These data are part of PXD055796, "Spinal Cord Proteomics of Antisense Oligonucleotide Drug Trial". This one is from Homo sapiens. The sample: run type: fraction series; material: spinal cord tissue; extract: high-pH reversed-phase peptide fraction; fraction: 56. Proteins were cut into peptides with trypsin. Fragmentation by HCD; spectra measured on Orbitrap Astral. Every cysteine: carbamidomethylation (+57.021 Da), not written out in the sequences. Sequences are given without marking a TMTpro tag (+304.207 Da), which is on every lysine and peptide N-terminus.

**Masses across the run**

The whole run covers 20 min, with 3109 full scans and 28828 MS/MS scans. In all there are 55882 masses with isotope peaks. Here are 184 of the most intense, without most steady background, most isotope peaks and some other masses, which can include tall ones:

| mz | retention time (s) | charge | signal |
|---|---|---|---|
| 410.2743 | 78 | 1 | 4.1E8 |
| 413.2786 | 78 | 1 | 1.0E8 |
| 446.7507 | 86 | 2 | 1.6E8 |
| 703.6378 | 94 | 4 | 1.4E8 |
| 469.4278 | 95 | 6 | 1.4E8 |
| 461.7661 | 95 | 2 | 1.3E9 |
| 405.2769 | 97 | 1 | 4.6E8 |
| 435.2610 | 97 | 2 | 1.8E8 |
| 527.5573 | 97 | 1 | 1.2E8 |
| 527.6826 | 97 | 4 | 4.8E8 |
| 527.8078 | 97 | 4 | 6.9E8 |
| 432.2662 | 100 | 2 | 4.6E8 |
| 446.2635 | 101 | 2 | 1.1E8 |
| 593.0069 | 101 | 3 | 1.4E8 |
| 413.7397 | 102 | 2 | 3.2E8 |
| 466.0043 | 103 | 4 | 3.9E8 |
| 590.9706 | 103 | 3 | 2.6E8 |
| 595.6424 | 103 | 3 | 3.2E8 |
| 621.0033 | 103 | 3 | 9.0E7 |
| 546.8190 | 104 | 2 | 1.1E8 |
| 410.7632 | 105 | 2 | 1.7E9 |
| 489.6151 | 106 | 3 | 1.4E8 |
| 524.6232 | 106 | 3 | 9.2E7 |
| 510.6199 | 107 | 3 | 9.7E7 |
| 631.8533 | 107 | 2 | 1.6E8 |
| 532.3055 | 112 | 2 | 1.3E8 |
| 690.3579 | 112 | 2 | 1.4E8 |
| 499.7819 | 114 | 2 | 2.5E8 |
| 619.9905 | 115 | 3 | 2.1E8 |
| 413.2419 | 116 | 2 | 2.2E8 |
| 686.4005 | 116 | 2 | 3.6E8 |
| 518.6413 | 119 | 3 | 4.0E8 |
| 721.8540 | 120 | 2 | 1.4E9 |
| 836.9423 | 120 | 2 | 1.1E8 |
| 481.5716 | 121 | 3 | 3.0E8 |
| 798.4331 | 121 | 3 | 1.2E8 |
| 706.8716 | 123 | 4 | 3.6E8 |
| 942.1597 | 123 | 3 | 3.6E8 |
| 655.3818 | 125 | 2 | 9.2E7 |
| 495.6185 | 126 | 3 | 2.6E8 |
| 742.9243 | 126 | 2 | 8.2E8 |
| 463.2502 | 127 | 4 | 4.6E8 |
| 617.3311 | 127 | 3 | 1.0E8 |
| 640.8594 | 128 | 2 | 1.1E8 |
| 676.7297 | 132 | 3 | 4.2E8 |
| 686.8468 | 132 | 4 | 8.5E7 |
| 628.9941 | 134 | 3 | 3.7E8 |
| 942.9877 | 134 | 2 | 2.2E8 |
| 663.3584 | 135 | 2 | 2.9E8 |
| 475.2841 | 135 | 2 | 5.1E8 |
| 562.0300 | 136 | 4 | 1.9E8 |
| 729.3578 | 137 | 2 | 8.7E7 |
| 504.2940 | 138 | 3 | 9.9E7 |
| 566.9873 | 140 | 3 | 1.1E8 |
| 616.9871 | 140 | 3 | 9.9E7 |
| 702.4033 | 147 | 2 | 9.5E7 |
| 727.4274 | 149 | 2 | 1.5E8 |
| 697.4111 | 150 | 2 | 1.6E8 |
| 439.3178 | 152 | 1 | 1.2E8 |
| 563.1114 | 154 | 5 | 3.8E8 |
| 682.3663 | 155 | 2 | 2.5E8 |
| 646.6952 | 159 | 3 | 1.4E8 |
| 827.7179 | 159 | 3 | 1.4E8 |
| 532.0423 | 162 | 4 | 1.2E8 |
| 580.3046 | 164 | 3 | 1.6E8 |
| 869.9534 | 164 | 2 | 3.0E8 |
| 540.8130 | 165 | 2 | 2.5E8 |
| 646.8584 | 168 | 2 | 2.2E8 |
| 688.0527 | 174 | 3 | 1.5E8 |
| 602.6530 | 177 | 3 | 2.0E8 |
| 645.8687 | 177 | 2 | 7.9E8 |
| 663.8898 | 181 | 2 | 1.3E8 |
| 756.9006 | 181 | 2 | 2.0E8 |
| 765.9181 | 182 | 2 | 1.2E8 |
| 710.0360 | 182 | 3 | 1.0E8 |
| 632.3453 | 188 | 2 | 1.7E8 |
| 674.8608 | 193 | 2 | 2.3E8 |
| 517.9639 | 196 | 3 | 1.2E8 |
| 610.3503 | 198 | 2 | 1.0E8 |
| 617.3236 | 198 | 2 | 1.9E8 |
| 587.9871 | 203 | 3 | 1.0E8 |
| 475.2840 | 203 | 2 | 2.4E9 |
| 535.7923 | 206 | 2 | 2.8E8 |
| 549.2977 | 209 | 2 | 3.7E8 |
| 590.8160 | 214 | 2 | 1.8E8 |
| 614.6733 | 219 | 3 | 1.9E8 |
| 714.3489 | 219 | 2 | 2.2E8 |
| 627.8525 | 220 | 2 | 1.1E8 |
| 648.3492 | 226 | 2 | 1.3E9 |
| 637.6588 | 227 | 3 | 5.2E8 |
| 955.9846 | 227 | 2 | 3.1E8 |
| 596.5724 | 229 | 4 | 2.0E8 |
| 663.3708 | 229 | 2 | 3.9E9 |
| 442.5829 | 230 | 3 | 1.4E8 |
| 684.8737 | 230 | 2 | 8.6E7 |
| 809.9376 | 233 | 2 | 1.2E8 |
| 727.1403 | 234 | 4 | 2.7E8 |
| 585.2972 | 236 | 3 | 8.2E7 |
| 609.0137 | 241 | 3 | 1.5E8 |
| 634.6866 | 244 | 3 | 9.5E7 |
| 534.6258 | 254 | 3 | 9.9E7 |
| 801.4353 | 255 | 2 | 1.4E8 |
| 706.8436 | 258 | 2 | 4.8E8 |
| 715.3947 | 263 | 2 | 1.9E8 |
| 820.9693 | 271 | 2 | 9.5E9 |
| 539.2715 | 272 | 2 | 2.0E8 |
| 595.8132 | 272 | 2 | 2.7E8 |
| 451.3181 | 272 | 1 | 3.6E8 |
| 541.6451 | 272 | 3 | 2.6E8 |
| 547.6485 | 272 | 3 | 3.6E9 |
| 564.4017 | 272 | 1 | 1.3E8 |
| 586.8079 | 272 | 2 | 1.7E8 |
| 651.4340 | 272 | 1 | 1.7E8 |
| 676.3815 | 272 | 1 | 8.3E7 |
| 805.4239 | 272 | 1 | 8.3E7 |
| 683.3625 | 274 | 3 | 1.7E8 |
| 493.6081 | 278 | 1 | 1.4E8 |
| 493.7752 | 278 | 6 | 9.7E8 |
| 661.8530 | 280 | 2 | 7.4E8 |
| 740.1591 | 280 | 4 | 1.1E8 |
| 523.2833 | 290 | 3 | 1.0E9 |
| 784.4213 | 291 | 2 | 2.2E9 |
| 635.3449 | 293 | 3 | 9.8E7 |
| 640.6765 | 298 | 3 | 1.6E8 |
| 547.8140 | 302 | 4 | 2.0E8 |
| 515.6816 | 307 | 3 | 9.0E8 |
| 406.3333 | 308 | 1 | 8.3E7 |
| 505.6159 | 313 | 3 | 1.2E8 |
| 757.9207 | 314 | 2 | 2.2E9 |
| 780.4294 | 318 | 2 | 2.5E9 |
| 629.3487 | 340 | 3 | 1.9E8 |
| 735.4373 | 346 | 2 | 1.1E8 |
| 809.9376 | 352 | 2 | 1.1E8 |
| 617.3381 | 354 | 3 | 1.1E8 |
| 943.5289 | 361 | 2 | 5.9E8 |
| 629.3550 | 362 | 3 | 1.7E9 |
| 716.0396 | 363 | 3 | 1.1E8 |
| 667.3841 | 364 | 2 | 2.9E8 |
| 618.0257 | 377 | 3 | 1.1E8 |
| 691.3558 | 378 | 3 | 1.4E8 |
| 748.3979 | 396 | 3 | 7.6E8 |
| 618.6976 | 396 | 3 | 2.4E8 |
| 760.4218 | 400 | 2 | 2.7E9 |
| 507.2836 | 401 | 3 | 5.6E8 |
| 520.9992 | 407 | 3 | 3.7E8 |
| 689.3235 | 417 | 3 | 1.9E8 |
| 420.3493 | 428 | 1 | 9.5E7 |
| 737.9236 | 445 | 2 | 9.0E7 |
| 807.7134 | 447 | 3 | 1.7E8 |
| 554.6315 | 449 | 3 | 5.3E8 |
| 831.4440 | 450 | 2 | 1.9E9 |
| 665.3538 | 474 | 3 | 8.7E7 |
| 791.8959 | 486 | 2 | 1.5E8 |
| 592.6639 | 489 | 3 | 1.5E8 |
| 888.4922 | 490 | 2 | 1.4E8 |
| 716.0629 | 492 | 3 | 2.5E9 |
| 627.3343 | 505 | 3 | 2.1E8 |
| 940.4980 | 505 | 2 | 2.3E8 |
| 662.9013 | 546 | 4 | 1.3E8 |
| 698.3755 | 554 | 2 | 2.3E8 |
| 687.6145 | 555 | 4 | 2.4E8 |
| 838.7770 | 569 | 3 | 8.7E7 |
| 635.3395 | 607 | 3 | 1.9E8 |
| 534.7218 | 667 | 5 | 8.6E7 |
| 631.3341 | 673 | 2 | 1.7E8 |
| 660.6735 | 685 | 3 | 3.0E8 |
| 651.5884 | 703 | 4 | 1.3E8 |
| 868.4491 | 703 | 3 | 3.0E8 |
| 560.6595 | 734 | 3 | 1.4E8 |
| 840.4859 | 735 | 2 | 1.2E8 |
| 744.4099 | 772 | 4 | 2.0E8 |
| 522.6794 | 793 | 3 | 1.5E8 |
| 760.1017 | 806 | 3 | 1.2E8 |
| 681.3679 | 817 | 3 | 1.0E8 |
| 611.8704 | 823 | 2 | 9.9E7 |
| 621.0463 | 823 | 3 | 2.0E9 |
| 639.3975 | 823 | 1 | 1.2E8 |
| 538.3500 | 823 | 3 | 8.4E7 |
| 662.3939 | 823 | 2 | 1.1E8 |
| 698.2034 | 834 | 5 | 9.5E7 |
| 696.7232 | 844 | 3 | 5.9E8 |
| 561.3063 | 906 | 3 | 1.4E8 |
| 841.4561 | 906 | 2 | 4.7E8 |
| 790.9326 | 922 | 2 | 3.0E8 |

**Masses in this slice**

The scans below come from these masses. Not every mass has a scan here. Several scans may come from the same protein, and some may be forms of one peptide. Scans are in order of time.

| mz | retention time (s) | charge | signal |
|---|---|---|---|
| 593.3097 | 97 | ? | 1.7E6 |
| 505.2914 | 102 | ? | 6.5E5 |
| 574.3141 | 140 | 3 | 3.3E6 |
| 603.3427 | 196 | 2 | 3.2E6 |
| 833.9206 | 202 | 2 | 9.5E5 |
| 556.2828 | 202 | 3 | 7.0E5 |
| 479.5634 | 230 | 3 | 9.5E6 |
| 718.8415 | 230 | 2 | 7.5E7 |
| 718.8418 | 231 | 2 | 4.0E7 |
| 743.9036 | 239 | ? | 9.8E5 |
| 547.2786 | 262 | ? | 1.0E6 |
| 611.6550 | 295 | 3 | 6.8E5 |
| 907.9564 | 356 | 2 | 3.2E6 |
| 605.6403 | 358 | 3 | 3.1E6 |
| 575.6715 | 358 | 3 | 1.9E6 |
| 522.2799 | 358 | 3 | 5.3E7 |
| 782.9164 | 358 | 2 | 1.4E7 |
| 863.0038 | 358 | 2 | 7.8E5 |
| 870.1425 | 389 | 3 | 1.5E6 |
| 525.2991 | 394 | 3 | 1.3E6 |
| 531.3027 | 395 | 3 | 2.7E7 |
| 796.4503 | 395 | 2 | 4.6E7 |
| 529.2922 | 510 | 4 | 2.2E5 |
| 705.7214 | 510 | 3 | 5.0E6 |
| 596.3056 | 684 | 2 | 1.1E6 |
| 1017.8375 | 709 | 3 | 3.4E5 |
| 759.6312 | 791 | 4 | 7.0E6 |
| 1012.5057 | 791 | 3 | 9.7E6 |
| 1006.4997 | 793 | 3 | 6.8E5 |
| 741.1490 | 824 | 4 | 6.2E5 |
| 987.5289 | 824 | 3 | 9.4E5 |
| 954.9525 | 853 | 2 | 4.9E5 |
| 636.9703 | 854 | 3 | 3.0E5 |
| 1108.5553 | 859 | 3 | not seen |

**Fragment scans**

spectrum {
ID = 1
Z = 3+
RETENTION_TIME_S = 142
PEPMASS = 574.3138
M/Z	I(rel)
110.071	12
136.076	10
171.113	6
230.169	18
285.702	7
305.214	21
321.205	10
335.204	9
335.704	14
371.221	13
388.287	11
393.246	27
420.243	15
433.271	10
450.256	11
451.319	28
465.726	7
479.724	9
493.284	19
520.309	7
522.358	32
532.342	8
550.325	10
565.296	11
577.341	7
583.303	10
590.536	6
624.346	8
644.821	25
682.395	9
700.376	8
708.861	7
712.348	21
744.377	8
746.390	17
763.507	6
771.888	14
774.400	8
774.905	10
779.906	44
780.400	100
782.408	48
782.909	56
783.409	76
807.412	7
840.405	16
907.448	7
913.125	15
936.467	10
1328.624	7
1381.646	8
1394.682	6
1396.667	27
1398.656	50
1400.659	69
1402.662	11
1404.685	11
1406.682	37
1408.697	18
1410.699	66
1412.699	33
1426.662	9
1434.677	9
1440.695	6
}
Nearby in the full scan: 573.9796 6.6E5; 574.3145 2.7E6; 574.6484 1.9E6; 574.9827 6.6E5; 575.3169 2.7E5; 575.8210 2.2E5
Match: QSSEAEIQAK plus a sodium ion in place of a proton (+21.982 Da), site not determined - weak
Source protein: Plectin (PLEC, Q15149), if the peptide is right
Annotation: 451.319 is y1; 522.358 is y2; 763.507 is y4; 493.284 is y6 2+; 433.271 is b1; 520.309 is b2; 807.412 is b5; 305.214 is cleaved tag

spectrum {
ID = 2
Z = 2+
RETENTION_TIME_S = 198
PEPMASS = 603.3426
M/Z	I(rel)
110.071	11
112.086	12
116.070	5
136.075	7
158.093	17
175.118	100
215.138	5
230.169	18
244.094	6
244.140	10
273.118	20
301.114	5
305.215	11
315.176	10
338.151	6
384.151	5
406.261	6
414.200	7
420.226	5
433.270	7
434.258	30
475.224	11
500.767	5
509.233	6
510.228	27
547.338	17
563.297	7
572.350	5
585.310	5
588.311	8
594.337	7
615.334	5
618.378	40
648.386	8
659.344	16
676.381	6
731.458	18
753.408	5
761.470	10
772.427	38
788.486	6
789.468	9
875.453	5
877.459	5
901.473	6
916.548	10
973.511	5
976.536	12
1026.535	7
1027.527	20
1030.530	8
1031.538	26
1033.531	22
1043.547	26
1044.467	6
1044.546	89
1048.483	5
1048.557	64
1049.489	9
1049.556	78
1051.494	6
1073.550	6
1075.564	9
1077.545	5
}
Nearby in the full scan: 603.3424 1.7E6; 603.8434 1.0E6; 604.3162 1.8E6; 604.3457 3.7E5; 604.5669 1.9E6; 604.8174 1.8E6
Match: ELALGQDR - very strong
Source protein: D-dopachrome decarboxylase (DDT, P30046) (or a close relative)
Annotation: 175.118 is y1; 475.224 is y4; 588.311 is y5; 659.344 is y6; 772.427 is y7; 434.258 is b1; 547.338 is b2; 618.378 is b3; 731.458 is b4; 788.486 is b5; 916.548 is b6; 158.093 is y1-NH3; 273.118 is y2-NH3; 406.261 is a1; 594.337 is parent-H2O 2+; 301.114 is int(GQD); 414.200 is int(LGQD); 112.086 is imm R-NH3; 305.215 is cleaved tag

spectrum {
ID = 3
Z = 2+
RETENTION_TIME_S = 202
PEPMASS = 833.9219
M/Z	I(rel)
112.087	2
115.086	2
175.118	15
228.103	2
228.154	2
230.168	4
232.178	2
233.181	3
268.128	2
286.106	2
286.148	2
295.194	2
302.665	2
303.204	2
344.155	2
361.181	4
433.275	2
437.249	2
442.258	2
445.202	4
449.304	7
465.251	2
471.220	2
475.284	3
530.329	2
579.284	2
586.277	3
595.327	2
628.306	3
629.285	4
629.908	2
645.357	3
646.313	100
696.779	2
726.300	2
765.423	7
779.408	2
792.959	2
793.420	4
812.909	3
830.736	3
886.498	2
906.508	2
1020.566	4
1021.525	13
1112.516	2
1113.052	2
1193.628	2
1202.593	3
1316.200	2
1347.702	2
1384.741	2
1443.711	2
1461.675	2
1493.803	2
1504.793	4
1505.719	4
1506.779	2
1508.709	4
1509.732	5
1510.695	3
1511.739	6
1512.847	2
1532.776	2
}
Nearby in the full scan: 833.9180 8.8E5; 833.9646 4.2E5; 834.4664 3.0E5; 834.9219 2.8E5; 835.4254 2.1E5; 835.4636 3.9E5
Match: CTGGIIDPSTGER - very strong
Source protein: Plectin (PLEC, Q15149)
Annotation: 175.118 is y1; 361.181 is y3; 646.313 is y6; 1202.593 is y12; 465.251 is b1; 793.420 is b5; 906.508 is b6; 1021.525 is b7; 286.148 is y2-H2O; 344.155 is y3-NH3; 445.202 is y4-NH3; 628.306 is y6-H2O; 629.285 is y6-NH3; 437.249 is a1; 595.327 is a3; 765.423 is a5; 112.087 is imm R-NH3

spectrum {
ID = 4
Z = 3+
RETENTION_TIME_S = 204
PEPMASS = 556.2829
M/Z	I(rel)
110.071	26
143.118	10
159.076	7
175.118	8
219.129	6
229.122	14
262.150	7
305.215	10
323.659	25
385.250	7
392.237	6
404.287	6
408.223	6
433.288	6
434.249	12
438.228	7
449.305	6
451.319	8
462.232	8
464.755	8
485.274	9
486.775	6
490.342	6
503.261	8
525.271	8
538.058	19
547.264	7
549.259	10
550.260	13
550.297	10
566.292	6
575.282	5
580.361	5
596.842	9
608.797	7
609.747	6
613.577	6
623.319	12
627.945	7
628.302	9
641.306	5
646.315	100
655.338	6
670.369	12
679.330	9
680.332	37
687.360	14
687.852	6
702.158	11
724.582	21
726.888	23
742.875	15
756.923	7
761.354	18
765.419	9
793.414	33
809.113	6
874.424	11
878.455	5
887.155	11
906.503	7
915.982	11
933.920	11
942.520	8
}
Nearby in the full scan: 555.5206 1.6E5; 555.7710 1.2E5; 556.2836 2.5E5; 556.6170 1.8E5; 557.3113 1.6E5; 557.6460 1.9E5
The same neutral mass as scan 3, in a different charge state and at about the same time. Recurring here: that scan's b5, b6, y1 and y6.
Match: CTGGIIDPSTGER - very strong
Source protein: Plectin (PLEC, Q15149)
Annotation: 175.118 is y1; 462.232 is y4; 549.259 is y5; 646.315 is y6; 323.659 is y6 2+; 761.354 is y7; 874.424 is y8; 566.292 is b2; 623.319 is b3; 680.332 is b4; 793.414 is b5; 906.503 is b6; 628.302 is y6-H2O; 765.419 is a5; 305.215 is cleaved tag

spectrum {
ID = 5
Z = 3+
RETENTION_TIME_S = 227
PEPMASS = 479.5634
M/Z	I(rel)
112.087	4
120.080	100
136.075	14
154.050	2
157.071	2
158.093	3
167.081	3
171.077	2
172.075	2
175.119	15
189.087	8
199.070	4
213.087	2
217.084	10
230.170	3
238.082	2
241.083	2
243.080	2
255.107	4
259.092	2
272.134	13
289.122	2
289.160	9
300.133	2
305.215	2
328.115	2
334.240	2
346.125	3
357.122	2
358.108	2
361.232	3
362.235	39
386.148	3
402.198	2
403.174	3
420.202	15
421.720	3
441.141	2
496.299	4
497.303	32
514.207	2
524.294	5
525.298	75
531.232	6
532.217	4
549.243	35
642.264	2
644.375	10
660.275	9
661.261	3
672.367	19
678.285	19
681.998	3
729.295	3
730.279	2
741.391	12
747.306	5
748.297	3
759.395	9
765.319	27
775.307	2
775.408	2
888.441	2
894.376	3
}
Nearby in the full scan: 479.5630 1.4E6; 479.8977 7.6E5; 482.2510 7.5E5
Match: GYFSEEMNR - very strong
Source protein: Plectin (PLEC, Q15149)
Annotation: 175.119 is y1; 289.160 is y2; 420.202 is y3; 549.243 is y4; 678.285 is y5; 765.319 is y6; 362.235 is b1; 525.298 is b2; 672.367 is b3; 759.395 is b4; 888.441 is b5; 158.093 is y1-NH3; 272.134 is y2-NH3; 403.174 is y3-NH3; 531.232 is y4-H2O; 532.217 is y4-NH3; 660.275 is y5-H2O; 661.261 is y5-NH3; 747.306 is y6-H2O; 748.297 is y6-NH3; 894.376 is y7-H2O; 741.391 is b4-H2O; 334.240 is a1; 497.303 is a2; 644.375 is a3; 189.087 is int(SE-CO); 199.070 is int(SE-H2O); 217.084 is int(SE); 241.083 is int(EE-H2O); 259.092 is int(EE); 328.115 is int(SEE-H2O); 346.125 is int(SEE); 112.087 is imm R-NH3; 120.080 is imm F; 136.075 is imm Y; 305.215 is cleaved tag

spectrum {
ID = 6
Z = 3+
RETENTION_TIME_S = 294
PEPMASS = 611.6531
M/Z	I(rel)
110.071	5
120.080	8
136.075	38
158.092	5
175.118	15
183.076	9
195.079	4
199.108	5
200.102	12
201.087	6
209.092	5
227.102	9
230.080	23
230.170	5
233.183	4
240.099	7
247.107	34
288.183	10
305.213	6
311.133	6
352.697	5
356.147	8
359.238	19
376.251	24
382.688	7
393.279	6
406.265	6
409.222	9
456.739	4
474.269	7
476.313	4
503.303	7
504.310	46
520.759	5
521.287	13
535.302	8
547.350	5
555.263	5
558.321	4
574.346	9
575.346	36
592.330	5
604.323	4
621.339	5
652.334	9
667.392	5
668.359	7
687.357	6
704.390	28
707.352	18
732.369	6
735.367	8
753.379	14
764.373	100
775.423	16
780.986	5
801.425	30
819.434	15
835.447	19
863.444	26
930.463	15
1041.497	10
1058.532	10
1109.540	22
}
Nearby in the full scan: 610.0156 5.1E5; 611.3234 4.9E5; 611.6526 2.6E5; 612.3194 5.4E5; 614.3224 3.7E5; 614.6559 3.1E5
Match: AQAEAQ[Ammonia-loss]QPTFDALR - weak; alternatively AQAEAQQ[Ammonia-loss]PTFDALR - very weak
Source protein: Plectin (PLEC, Q15149), if the peptide is right
Annotation under the best match: 175.118 is y1; 359.238 is y3; 474.269 is y4; 621.339 is y5; 819.434 is y7; 1058.532 is y9; 376.251 is b1; 504.310 is b2; 575.346 is b3; 704.390 is b4; 775.423 is b5; 158.092 is y1-NH3; 801.425 is y7-H2O; 930.463 is y8-NH3; 1041.497 is y9-NH3; 520.759 is y9-H2O 2+; 558.321 is b3-NH3; 687.357 is b4-NH3; 476.313 is a2; 547.350 is a3; 311.133 is int(AQ[Ammonia-loss]Q); 120.080 is imm F; 305.213 is cleaved tag

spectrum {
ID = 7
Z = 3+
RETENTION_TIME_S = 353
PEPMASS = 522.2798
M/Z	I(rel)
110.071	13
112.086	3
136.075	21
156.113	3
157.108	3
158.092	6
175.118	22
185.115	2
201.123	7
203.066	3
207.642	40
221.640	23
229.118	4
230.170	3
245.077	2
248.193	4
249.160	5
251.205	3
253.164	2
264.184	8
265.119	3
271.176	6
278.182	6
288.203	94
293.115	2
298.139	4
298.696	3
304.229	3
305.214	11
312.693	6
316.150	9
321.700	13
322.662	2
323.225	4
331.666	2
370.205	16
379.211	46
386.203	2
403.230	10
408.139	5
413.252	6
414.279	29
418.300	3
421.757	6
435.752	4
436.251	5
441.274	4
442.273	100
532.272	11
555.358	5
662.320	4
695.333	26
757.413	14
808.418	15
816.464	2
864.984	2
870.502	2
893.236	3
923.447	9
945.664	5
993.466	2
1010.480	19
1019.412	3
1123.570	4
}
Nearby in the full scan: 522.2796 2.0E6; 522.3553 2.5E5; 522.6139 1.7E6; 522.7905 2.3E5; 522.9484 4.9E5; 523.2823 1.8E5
Match: HISDLYEDLR - very strong
Source protein: Plectin (PLEC, Q15149)
Annotation: 175.118 is y1; 288.203 is y2; 403.230 is y3; 532.272 is y4; 695.333 is y5; 808.418 is y6; 923.447 is y7; 1010.480 is y8; 1123.570 is y9; 442.273 is b1; 221.640 is b1 2+; 555.358 is b2; 278.182 is b2 2+; 321.700 is b3 2+; 757.413 is b4; 379.211 is b4 2+; 870.502 is b5; 435.752 is b5 2+; 157.108 is y1-H2O; 158.092 is y1-NH3; 271.176 is y2-NH3; 386.203 is y3-NH3; 312.693 is b3-H2O 2+; 370.205 is b4-H2O 2+; 414.279 is a1; 201.123 is int(IS); 203.066 is int(SD); 229.118 is int(DL); 245.077 is int(ED); 265.119 is int(YE-CO); 293.115 is int(YE); 298.139 is int(ISD-H2O); 316.150 is int(ISD); 408.139 is int(YED); 110.071 is imm H; 112.086 is imm R-NH3; 136.075 is imm Y; 305.214 is cleaved tag

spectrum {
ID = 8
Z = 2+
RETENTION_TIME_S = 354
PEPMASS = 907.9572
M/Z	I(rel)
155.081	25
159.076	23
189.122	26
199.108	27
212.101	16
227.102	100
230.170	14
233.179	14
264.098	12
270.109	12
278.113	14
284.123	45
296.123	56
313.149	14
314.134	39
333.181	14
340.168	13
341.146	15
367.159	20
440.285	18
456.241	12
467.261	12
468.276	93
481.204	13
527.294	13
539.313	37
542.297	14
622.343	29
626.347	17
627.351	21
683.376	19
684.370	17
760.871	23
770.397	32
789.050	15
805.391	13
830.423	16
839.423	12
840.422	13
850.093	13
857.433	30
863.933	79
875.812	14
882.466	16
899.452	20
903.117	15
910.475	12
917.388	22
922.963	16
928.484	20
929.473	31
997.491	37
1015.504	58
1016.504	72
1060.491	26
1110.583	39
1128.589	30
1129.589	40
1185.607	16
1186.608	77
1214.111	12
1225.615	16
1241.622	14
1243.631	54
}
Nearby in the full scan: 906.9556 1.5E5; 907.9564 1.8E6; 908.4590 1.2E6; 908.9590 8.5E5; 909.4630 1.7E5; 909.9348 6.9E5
Match: YASGSSASLGGPESAVA - very strong
Source protein: Plectin (PLEC, Q15149)
Annotation: 189.122 is y2; 468.276 is b1; 539.313 is b2; 626.347 is b3; 683.376 is b4; 770.397 is b5; 857.433 is b6; 928.484 is b7; 1015.504 is b8; 1128.589 is b9; 1185.607 is b10; 839.423 is b6-H2O; 910.475 is b7-H2O; 997.491 is b8-H2O; 1110.583 is b9-H2O; 440.285 is a1; 899.452 is parent-NH3 2+; 212.101 is int(GGP); 284.123 is int(GPE); 296.123 is int(PES-H2O); 314.134 is int(PES); 341.146 is int(GGPE); 840.422 is b6-H2O 13C; 1016.504 is b8 13C; 1129.589 is b9 13C

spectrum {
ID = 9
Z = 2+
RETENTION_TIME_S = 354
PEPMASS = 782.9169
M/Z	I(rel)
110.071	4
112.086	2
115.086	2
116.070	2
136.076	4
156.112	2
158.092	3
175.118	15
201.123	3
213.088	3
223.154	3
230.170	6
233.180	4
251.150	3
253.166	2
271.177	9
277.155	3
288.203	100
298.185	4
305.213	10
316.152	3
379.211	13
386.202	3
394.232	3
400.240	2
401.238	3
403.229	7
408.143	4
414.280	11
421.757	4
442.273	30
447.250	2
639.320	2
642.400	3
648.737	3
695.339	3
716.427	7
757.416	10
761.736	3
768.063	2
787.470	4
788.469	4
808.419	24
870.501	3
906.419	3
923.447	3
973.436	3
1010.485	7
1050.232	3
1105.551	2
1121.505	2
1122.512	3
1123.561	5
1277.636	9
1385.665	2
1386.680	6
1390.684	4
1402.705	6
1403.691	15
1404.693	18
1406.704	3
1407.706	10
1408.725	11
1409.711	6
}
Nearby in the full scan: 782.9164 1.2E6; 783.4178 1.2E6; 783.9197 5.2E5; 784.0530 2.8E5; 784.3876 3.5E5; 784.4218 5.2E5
The same neutral mass as scan 7, in a different charge state and at about the same time. Shared peaks include that scan's y1, y2, y3, y5, y6, y7, y8 and y9.
Match: HISDLYEDLR - very strong
Source protein: Plectin (PLEC, Q15149)
Annotation: 175.118 is y1; 288.203 is y2; 403.229 is y3; 695.339 is y5; 808.419 is y6; 923.447 is y7; 1010.485 is y8; 1123.561 is y9; 442.273 is b1; 757.416 is b4; 870.501 is b5; 1277.636 is b8; 639.320 is b8 2+; 158.092 is y1-NH3; 271.177 is y2-NH3; 386.202 is y3-NH3; 906.419 is y7-NH3; 1105.551 is y9-H2O; 414.280 is a1; 201.123 is int(IS); 277.155 is int(LY); 316.152 is int(ISD); 408.143 is int(YED); 110.071 is imm H; 112.086 is imm R-NH3; 136.076 is imm Y; 305.213 is cleaved tag

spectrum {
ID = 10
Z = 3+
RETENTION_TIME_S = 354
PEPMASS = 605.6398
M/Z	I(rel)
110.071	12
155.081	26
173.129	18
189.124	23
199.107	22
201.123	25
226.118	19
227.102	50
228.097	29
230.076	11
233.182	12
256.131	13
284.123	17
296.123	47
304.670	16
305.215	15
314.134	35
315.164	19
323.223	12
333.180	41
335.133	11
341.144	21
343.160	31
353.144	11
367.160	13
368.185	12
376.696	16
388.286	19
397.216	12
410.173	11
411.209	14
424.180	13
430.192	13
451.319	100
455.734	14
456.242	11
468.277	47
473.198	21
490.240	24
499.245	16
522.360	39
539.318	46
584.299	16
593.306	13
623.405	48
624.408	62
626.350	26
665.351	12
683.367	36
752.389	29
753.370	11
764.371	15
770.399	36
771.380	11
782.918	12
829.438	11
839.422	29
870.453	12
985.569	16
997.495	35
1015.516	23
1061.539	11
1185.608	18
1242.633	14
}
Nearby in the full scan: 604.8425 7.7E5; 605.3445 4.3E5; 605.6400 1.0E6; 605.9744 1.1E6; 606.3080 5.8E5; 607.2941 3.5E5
The same neutral mass as scan 8, at another charge and at about the same time. Shared peaks include scan 8's b1, b2, b3, b4, b5, b8, b10 and y2.
Match: YASGSSASLGGPESAVA - very strong
Source protein: Plectin (PLEC, Q15149)
Annotation: 189.124 is y2; 468.277 is b1; 539.318 is b2; 626.350 is b3; 683.367 is b4; 770.399 is b5; 1015.516 is b8; 1185.608 is b10; 1242.633 is b11; 665.351 is b4-H2O; 752.389 is b5-H2O; 839.422 is b6-H2O; 997.495 is b8-H2O; 284.123 is int(GPE); 296.123 is int(PES-H2O); 314.134 is int(PES); 315.164 is int(SLGG); 341.144 is int(GGPE); 305.215 is cleaved tag

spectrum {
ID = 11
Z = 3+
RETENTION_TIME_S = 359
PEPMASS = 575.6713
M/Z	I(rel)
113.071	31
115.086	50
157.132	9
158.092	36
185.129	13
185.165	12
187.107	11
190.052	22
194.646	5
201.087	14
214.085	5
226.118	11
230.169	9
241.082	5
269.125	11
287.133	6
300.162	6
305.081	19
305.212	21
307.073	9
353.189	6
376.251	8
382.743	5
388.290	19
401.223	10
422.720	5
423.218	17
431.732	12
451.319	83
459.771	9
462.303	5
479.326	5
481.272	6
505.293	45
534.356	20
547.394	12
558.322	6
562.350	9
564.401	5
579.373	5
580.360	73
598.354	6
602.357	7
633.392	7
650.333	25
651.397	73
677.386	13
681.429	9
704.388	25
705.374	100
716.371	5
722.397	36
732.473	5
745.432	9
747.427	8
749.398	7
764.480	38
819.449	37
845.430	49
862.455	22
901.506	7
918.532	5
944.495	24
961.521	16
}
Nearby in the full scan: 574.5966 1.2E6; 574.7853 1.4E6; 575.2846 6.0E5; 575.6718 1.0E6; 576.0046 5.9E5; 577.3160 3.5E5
Match: AEAER[Deamidated]VLAEK - strong
Source protein: Plectin (PLEC, Q15149)
Annotation: 451.319 is y1; 580.360 is y2; 651.397 is y3; 764.480 is y4; 382.743 is y4 2+; 376.251 is b1; 505.293 is b2; 705.374 is b4; 862.455 is b5; 431.732 is b5 2+; 961.521 is b6; 562.350 is y2-H2O; 633.392 is y3-H2O; 558.322 is b3-H2O; 845.430 is b5-NH3; 423.218 is b5-NH3 2+; 944.495 is b6-NH3; 157.132 is int(LA-CO); 185.129 is int(LA); 201.087 is int(EA); 269.125 is int(ER[Deamidated]-H2O); 287.133 is int(ER[Deamidated]); 305.212 is cleaved tag

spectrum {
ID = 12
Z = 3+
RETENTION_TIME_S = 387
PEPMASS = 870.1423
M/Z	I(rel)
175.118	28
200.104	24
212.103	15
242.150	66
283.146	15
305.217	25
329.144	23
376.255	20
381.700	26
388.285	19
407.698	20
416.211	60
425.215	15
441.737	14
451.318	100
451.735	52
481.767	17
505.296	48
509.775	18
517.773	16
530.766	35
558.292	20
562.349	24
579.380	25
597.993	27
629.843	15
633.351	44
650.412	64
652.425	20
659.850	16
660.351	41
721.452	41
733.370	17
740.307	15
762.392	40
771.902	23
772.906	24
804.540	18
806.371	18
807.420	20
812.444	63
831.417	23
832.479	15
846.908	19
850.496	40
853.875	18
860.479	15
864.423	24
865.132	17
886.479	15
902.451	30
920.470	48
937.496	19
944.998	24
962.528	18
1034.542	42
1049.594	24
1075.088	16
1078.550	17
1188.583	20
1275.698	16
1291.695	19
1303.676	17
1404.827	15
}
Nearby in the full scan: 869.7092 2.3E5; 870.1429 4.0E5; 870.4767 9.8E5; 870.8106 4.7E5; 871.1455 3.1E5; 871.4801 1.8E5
Match: AEQESARQ[Deamidated]LQLAQEAAQK - strong
Source protein: Plectin (PLEC, Q15149)
Annotation: 451.318 is y1; 579.380 is y2; 650.412 is y3; 721.452 is y4; 850.496 is y5; 1049.594 is y7; 376.255 is b1; 505.296 is b2; 633.351 is b3; 762.392 is b4; 920.470 is b6; 659.850 is b9 2+; 562.349 is y2-NH3; 832.479 is y5-H2O; 831.417 is b5-H2O; 902.451 is b6-H2O; 1188.583 is b8-NH3; 771.902 is b11-NH3 2+; 807.420 is b12-NH3 2+; 329.144 is int(AQE); 305.217 is cleaved tag

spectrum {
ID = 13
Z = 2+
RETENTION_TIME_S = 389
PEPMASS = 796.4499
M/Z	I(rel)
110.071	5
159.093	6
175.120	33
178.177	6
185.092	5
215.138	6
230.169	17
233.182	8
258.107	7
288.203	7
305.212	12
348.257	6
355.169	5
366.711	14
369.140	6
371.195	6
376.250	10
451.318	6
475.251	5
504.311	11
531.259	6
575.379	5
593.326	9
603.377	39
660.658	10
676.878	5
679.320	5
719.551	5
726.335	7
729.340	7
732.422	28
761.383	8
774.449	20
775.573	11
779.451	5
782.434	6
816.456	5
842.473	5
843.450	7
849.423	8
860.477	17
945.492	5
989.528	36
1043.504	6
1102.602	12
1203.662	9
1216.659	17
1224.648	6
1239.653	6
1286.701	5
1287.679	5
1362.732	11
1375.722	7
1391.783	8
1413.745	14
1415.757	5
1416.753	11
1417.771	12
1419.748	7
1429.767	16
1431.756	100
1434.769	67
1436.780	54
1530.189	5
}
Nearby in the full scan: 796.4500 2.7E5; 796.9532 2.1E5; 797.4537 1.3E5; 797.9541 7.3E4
Match: AQVEQELTTLR - very strong
Source protein: Plectin (PLEC, Q15149)
Annotation: 175.120 is y1; 288.203 is y2; 366.711 is y6 2+; 1216.659 is y10; 376.250 is b1; 504.311 is b2; 603.377 is b3; 732.422 is b4; 860.477 is b5; 989.528 is b6; 1102.602 is b7; 1203.662 is b8; 1417.771 is b10; 842.473 is b5-H2O; 843.450 is b5-NH3; 1286.701 is b9-H2O; 1287.679 is b9-NH3; 348.257 is a1; 575.379 is a3; 371.195 is int(QEL); 305.212 is cleaved tag

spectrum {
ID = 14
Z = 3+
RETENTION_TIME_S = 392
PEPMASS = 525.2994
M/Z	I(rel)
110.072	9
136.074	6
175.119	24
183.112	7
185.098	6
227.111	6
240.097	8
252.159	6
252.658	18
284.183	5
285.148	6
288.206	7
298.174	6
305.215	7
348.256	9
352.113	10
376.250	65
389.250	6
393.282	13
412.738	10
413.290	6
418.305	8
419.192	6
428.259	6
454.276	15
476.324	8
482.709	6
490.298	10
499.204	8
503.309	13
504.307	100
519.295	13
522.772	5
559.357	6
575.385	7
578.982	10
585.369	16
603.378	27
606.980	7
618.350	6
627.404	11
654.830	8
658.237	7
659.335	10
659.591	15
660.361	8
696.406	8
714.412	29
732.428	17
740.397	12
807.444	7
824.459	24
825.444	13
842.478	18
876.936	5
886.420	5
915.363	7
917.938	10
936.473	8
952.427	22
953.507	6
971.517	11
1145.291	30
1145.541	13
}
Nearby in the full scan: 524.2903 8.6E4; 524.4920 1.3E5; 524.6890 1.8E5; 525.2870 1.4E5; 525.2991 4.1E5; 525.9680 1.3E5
Against scan 13, this peptide measures about 18.01 Da lighter. Shared peaks include that scan's b1, b2, b3, b4, y1 and y2.
Match: AQVEQELT[Dehydrated]TLR - moderate; alternatively AQVEQE[Dehydrated]LTTLR - very weak; alternatively AQVEQELTT[Dehydrated]LR - very weak
Source protein: Plectin (PLEC, Q15149), if the peptide is right
Annotation under the best match: 175.119 is y1; 288.206 is y2; 389.250 is y3; 585.369 is y5; 714.412 is y6; 842.478 is y7; 971.517 is y8; 376.250 is b1; 504.307 is b2; 603.378 is b3; 732.428 is b4; 454.276 is y4-H2O; 284.183 is y5-H2O 2+; 696.406 is y6-H2O; 824.459 is y7-H2O; 825.444 is y7-NH3; 412.738 is y7-H2O 2+; 953.507 is y8-H2O; 348.256 is a1; 575.385 is a3; 519.295 is parent-H2O 3+; 298.174 is int(LT[Dehydrated]T); 305.215 is cleaved tag

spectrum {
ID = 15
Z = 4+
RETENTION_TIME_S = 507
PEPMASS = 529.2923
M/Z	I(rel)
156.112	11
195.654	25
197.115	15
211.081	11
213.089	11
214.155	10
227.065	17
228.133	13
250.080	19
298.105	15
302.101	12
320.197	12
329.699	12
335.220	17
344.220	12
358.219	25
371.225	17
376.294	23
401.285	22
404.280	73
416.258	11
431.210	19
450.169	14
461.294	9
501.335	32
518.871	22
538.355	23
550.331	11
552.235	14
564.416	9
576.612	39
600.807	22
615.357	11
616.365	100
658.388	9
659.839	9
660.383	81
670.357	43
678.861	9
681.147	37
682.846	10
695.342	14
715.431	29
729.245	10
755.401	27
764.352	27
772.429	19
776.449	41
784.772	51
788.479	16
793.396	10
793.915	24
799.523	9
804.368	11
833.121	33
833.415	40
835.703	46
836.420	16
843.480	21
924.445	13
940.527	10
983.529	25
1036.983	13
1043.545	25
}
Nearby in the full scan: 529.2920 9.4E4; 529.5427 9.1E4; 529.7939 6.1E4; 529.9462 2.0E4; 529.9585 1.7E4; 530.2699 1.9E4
Match: VPDVQ[Deamidated]DGVRANELQLR - moderate; alternatively VPDVQDGVRAN[Deamidated]ELQLR - very weak
Source protein: Plectin (PLEC, Q15149)
Annotation under the best match: 416.258 is y3; 658.388 is y5; 329.699 is y5 2+; 772.429 is y6; 843.480 is y7; 404.280 is b1; 501.335 is b2; 616.365 is b3; 715.431 is b4; 793.396 is b12 2+; 755.401 is y6-NH3; 376.294 is a1

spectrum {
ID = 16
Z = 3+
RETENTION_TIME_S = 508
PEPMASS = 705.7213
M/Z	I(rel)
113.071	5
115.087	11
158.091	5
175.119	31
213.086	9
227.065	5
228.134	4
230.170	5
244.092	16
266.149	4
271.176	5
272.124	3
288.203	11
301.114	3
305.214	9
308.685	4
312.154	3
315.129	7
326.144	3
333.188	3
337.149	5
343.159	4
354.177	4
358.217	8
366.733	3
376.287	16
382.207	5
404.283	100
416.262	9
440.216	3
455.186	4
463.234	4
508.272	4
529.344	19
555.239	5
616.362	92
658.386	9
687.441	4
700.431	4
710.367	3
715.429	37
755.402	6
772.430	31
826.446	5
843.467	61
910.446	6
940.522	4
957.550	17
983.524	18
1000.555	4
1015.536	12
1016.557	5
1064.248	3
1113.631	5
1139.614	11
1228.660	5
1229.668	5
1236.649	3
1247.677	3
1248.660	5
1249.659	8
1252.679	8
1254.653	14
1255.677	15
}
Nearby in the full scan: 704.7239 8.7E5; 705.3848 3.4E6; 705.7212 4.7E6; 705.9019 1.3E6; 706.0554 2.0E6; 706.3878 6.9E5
Match: VPDVQDGVRAN[Deamidated]ELQLR at M+1 - strong
Source protein: Plectin (PLEC, Q15149)
Annotation: 175.119 is y1; 288.203 is y2; 416.262 is y3; 529.344 is y4; 658.386 is y5; 1000.555 is y8; 404.283 is b1; 616.362 is b3; 715.429 is b4; 1015.536 is b7; 158.091 is y1-NH3; 271.176 is y2-NH3; 755.402 is y6-H2O; 826.446 is y7-H2O; 983.524 is y8-NH3; 1139.614 is y10-NH3; 1254.653 is y11-NH3; 376.287 is a1; 213.086 is int(PD); 228.134 is int(VQ); 244.092 is int(QD); 272.124 is int(DGV); 301.114 is int(QDG); 312.154 is int(PDV); 343.159 is int(DVQ); 440.216 is int(PDVQ); 555.239 is int(PDVQD); 305.214 is cleaved tag

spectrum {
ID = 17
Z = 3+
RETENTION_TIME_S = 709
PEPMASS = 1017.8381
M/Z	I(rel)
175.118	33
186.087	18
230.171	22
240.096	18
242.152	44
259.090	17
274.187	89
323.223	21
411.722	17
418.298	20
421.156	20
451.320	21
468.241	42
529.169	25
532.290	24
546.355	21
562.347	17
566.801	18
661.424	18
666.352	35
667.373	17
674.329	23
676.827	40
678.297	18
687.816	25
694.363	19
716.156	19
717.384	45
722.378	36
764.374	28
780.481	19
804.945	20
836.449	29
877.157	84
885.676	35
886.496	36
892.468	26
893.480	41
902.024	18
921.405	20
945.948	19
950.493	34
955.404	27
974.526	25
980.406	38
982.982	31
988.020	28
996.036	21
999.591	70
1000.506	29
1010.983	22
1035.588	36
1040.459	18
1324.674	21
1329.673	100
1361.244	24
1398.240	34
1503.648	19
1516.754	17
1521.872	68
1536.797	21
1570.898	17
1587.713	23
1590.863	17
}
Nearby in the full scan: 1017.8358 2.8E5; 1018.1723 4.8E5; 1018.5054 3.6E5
Match: LQM[Oxidation]EAGLCEEQLNQADALLQSDVR - strong
Source protein: Plectin (PLEC, Q15149)
Annotation: 175.118 is y1; 274.187 is y2; 717.384 is y6; 1329.673 is y12; 418.298 is b1; 546.355 is b2; 893.480 is b5; 950.493 is b6; 886.496 is b6-CH4SO; 242.152 is int(AGL)

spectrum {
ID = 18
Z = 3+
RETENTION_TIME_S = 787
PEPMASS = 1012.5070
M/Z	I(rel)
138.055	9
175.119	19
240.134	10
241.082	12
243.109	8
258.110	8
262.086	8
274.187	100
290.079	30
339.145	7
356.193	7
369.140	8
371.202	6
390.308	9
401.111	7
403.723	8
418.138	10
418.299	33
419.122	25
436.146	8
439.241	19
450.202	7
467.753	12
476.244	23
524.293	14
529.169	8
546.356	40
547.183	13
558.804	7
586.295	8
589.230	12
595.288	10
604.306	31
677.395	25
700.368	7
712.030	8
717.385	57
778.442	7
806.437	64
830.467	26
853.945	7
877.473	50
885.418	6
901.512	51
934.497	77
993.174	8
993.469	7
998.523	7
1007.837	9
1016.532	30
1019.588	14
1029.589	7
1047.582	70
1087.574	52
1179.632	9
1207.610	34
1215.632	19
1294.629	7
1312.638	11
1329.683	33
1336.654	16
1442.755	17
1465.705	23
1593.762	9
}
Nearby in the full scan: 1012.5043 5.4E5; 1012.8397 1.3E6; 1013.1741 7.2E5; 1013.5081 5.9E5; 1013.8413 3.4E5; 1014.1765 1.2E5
Against scan 17, this peptide measures about 15.99 Da lighter. Shared peaks include that scan's b1, b2, y1, y2, y6 and y12. Shifted by that mass: scan 17's b5 to 877.473, b6 to 934.497.
Match: LQMEAGLCEEQLNQADALLQSDVR - very strong
Source protein: Plectin (PLEC, Q15149)
Annotation: 175.119 is y1; 274.187 is y2; 476.244 is y4; 604.306 is y5; 717.385 is y6; 830.467 is y7; 901.512 is y8; 1016.532 is y9; 1087.574 is y10; 1215.632 is y11; 1329.683 is y12; 1442.755 is y13; 418.299 is b1; 546.356 is b2; 677.395 is b3; 806.437 is b4; 877.473 is b5; 934.497 is b6; 1047.582 is b7; 1207.610 is b8; 1336.654 is b9; 1465.705 is b10; 1593.762 is b11; 371.202 is y3-H2O; 586.295 is y5-H2O; 700.368 is y6-NH3; 998.523 is y9-H2O; 1312.638 is y12-NH3; 390.308 is a1; 778.442 is a4; 1019.588 is a7; 243.109 is int(NQ); 258.110 is int(EQ); 262.086 is int(CE-CO); 290.079 is int(CE); 356.193 is int(QLN); 401.111 is int(CEE-H2O); 419.122 is int(CEE); 547.183 is int(CEEQ)

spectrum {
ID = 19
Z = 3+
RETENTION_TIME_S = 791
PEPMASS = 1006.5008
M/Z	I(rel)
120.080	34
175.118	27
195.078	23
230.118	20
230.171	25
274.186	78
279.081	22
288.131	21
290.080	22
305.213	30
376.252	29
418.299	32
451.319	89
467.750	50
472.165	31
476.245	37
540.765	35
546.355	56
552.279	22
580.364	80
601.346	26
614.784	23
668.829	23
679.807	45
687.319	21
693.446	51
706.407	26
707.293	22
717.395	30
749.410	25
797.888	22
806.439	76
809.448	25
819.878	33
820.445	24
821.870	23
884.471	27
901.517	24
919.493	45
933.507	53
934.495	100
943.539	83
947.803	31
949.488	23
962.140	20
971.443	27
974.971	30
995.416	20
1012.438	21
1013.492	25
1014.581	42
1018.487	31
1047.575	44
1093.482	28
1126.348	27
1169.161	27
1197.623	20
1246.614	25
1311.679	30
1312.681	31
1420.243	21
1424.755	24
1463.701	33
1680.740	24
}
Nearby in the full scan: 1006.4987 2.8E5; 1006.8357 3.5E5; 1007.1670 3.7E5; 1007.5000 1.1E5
Relative to scan 18, the neutral mass is about 18.02 Da lighter. Recurring here: scan 18's b4, b6, b7, y1, y2, y4, y6 and y8. Shifted by that mass: that scan's y11 to 1197.623, y12 to 1311.679, y13 to 1424.755.
Match: LQMEAGLCEEQLNQAD[Dehydrated]ALLQSDVR - strong
Source protein: Plectin (PLEC, Q15149)
Annotation: 175.118 is y1; 274.186 is y2; 476.245 is y4; 717.395 is y6; 901.517 is y8; 1197.623 is y11; 1311.679 is y12; 1424.755 is y13; 418.299 is b1; 546.355 is b2; 806.439 is b4; 934.495 is b6; 1047.575 is b7; 884.471 is y8-NH3; 305.213 is cleaved tag; 1312.681 is y12 13C

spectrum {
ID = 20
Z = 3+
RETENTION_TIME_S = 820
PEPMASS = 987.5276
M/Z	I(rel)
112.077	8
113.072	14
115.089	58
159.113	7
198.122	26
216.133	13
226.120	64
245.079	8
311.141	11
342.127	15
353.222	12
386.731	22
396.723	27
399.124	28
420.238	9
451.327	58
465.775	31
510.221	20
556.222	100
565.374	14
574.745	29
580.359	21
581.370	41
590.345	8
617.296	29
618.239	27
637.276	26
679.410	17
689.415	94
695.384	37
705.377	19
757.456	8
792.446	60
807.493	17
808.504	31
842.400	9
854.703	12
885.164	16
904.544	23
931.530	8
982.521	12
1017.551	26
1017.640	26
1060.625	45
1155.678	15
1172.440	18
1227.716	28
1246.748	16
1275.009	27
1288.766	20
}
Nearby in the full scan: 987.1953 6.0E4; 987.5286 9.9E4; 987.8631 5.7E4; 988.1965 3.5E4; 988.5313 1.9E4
Match: DLGVTRLLDPEDVDVPQPDEK at M+2 - weak; alternatively DLGVTRLLDPEDVDVPQ[Deamidated]PDEK at M+1 - very weak
Source protein: Plectin (PLEC, Q15149), if the peptide is right
Annotation under the best match: 451.327 is y1; 580.359 is y2; 695.384 is y3; 792.446 is y4; 396.723 is y4 2+; 1017.551 is y6; 420.238 is b1; 590.345 is b3; 689.415 is b4; 342.127 is int(DPE); 556.222 is int(PEDVD)

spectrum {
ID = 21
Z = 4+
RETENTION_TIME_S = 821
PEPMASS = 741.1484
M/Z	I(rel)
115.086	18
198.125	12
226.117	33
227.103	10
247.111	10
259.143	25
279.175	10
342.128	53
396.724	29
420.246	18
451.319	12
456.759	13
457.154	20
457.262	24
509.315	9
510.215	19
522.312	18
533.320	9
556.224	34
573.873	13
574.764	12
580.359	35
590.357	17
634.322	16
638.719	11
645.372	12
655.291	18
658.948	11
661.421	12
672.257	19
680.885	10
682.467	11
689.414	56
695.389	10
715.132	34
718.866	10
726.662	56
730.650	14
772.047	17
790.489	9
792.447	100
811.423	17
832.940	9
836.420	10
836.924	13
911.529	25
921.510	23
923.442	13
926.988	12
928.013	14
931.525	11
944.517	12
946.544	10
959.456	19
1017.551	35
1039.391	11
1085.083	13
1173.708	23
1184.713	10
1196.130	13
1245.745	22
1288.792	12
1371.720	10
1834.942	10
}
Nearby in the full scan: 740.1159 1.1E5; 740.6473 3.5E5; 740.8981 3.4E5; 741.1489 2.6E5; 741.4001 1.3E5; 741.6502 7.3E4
Match: DLGVTRLLDPEDVDVPQPDEK at M+3 - moderate; alternatively DLGVTRLLDPEDVDVPQ[Deamidated]PDEK at M+2 - very weak
Source protein: Plectin (PLEC, Q15149)
Annotation under the best match: 451.319 is y1; 580.359 is y2; 695.389 is y3; 792.447 is y4; 396.724 is y4 2+; 1017.551 is y6; 836.420 is y12 2+; 1085.083 is y16 2+; 420.246 is b1; 533.320 is b2; 590.357 is b3; 689.414 is b4; 661.421 is a4; 342.128 is int(DPE); 457.154 is int(DPED); 556.224 is int(PEDVD); 655.291 is int(PEDVDV); 836.924 is y12 2+ 13C

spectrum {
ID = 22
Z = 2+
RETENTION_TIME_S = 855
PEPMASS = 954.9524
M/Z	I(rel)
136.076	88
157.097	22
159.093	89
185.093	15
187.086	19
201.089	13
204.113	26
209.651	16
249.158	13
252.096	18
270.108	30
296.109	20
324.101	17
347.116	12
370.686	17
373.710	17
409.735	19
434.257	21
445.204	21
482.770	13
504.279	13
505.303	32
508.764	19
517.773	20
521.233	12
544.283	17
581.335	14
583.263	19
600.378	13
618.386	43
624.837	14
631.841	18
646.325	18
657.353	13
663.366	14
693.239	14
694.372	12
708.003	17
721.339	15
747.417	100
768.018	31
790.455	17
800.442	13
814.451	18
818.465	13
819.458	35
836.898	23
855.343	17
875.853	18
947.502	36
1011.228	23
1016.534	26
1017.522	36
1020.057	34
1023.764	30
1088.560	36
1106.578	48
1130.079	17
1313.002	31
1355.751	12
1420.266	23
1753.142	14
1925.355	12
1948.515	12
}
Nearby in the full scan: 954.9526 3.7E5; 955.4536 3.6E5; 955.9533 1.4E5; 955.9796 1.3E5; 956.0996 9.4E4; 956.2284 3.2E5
Match: EALEAESAWCYLY - very strong
Source protein: Plectin (PLEC, Q15149)
Annotation: 434.257 is b1; 505.303 is b2; 618.386 is b3; 747.417 is b4; 818.465 is b5; 947.502 is b6; 600.378 is b3-H2O; 800.442 is b5-H2O; 1016.534 is b7-H2O; 136.076 is imm Y; 159.093 is imm W

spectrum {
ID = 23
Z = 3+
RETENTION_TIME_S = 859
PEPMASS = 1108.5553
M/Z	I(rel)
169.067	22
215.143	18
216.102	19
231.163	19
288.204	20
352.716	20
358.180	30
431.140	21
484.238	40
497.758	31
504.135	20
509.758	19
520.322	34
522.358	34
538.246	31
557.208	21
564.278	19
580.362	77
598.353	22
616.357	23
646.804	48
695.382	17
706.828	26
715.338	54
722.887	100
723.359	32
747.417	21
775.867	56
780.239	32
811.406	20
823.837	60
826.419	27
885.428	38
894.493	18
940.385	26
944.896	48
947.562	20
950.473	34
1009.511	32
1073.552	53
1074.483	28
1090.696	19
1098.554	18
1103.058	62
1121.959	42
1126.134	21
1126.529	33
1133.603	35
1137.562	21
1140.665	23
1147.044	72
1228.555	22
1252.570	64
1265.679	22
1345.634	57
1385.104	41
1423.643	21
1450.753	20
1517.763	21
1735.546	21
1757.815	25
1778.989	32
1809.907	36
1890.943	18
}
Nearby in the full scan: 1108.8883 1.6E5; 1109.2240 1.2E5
Match: YSCDRSATVTRLEDLLQDAQDEK at M+2 - very weak; alternatively YSCDRSATVTRLEDLLQ[Deamidated]DAQDEK at M+1 - very weak
Source protein: Plectin (PLEC, Q15149), if the peptide is right
Annotation under the best match: 580.362 is y2; 695.382 is y3; 894.493 is y5; 1009.511 is y6; 1137.562 is y7; 715.338 is b3; 723.359 is b10 2+; 1126.529 is b7-H2O; 1228.555 is b8-NH3

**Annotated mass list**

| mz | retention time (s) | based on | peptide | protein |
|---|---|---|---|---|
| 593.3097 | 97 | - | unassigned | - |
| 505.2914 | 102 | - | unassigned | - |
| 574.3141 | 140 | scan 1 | QSSEAEIQAK and a sodium ion in place of a proton (+21.982 Da), position not fixed by the fragments (only a guess) | PLEC, if the peptide is right |
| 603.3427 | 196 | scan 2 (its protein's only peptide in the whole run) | ELALGQDR | DDT (or a close relative) (rests on one peptide) |
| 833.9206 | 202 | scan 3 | CTGGIIDPSTGER | PLEC |
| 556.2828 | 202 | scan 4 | CTGGIIDPSTGER | PLEC |
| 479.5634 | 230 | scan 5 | GYFSEEMNR | PLEC |
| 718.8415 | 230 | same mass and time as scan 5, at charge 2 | GYFSEEMNR | PLEC |
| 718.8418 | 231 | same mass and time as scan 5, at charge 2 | GYFSEEMNR | PLEC |
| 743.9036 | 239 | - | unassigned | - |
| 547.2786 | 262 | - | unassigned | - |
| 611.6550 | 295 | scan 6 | AQAEAQ[Ammonia-loss]QPTFDALR (only a guess) | PLEC, if the peptide is right |
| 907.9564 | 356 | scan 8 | YASGSSASLGGPESAVA | PLEC |
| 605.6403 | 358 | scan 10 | YASGSSASLGGPESAVA | PLEC |
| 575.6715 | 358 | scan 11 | AEAER[Deamidated]VLAEK | PLEC |
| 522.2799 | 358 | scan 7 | HISDLYEDLR | PLEC |
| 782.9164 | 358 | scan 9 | HISDLYEDLR | PLEC |
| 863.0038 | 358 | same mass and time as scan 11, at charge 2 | AEAER[Deamidated]VLAEK | PLEC |
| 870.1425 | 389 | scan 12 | AEQESARQ[Deamidated]LQLAQEAAQK | PLEC |
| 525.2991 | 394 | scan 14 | AQVEQELT[Dehydrated]TLR (uncertain) | PLEC, if the peptide is right |
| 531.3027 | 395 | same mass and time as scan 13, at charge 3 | AQVEQELTTLR | PLEC |
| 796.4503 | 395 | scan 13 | AQVEQELTTLR | PLEC |
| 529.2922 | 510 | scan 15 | VPDVQ[Deamidated]DGVRANELQLR (uncertain) | PLEC |
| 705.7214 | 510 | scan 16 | VPDVQDGVRAN[Deamidated]ELQLR at M+1 | PLEC |
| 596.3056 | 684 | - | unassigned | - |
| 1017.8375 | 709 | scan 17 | LQM[Oxidation]EAGLCEEQLNQADALLQSDVR | PLEC |
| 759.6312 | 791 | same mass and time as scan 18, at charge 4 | LQMEAGLCEEQLNQADALLQSDVR | PLEC |
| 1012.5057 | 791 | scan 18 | LQMEAGLCEEQLNQADALLQSDVR | PLEC |
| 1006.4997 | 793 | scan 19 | LQMEAGLCEEQLNQAD[Dehydrated]ALLQSDVR | PLEC |
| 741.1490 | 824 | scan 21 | DLGVTRLLDPEDVDVPQPDEK at M+3 (uncertain) | PLEC |
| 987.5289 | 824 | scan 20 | DLGVTRLLDPEDVDVPQPDEK at M+2 (only a guess) | PLEC, if the peptide is right |
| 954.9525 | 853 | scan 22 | EALEAESAWCYLY | PLEC |
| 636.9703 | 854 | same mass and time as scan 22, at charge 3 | EALEAESAWCYLY | PLEC |
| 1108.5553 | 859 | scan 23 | YSCDRSATVTRLEDLLQDAQDEK at M+2 (only a guess) | PLEC, if the peptide is right |

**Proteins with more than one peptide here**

- Scans 3, 4, 5, 7, 8, 9, 10, 11, 12, 13, 15, 16, 17, 18, 19, 21 and 22: 11 peptides of Plectin (PLEC, Q15149). These scans cover residues 199-208, 366-386, 402-417, 538-561, 1966-1975, 2165-2182, 2319-2329, 3629-3637, 3812-3824, 4454-4466 and 4668-4684 of its 4684 residues. Scans 1, 6, 14, 20 and 23 may belong here too.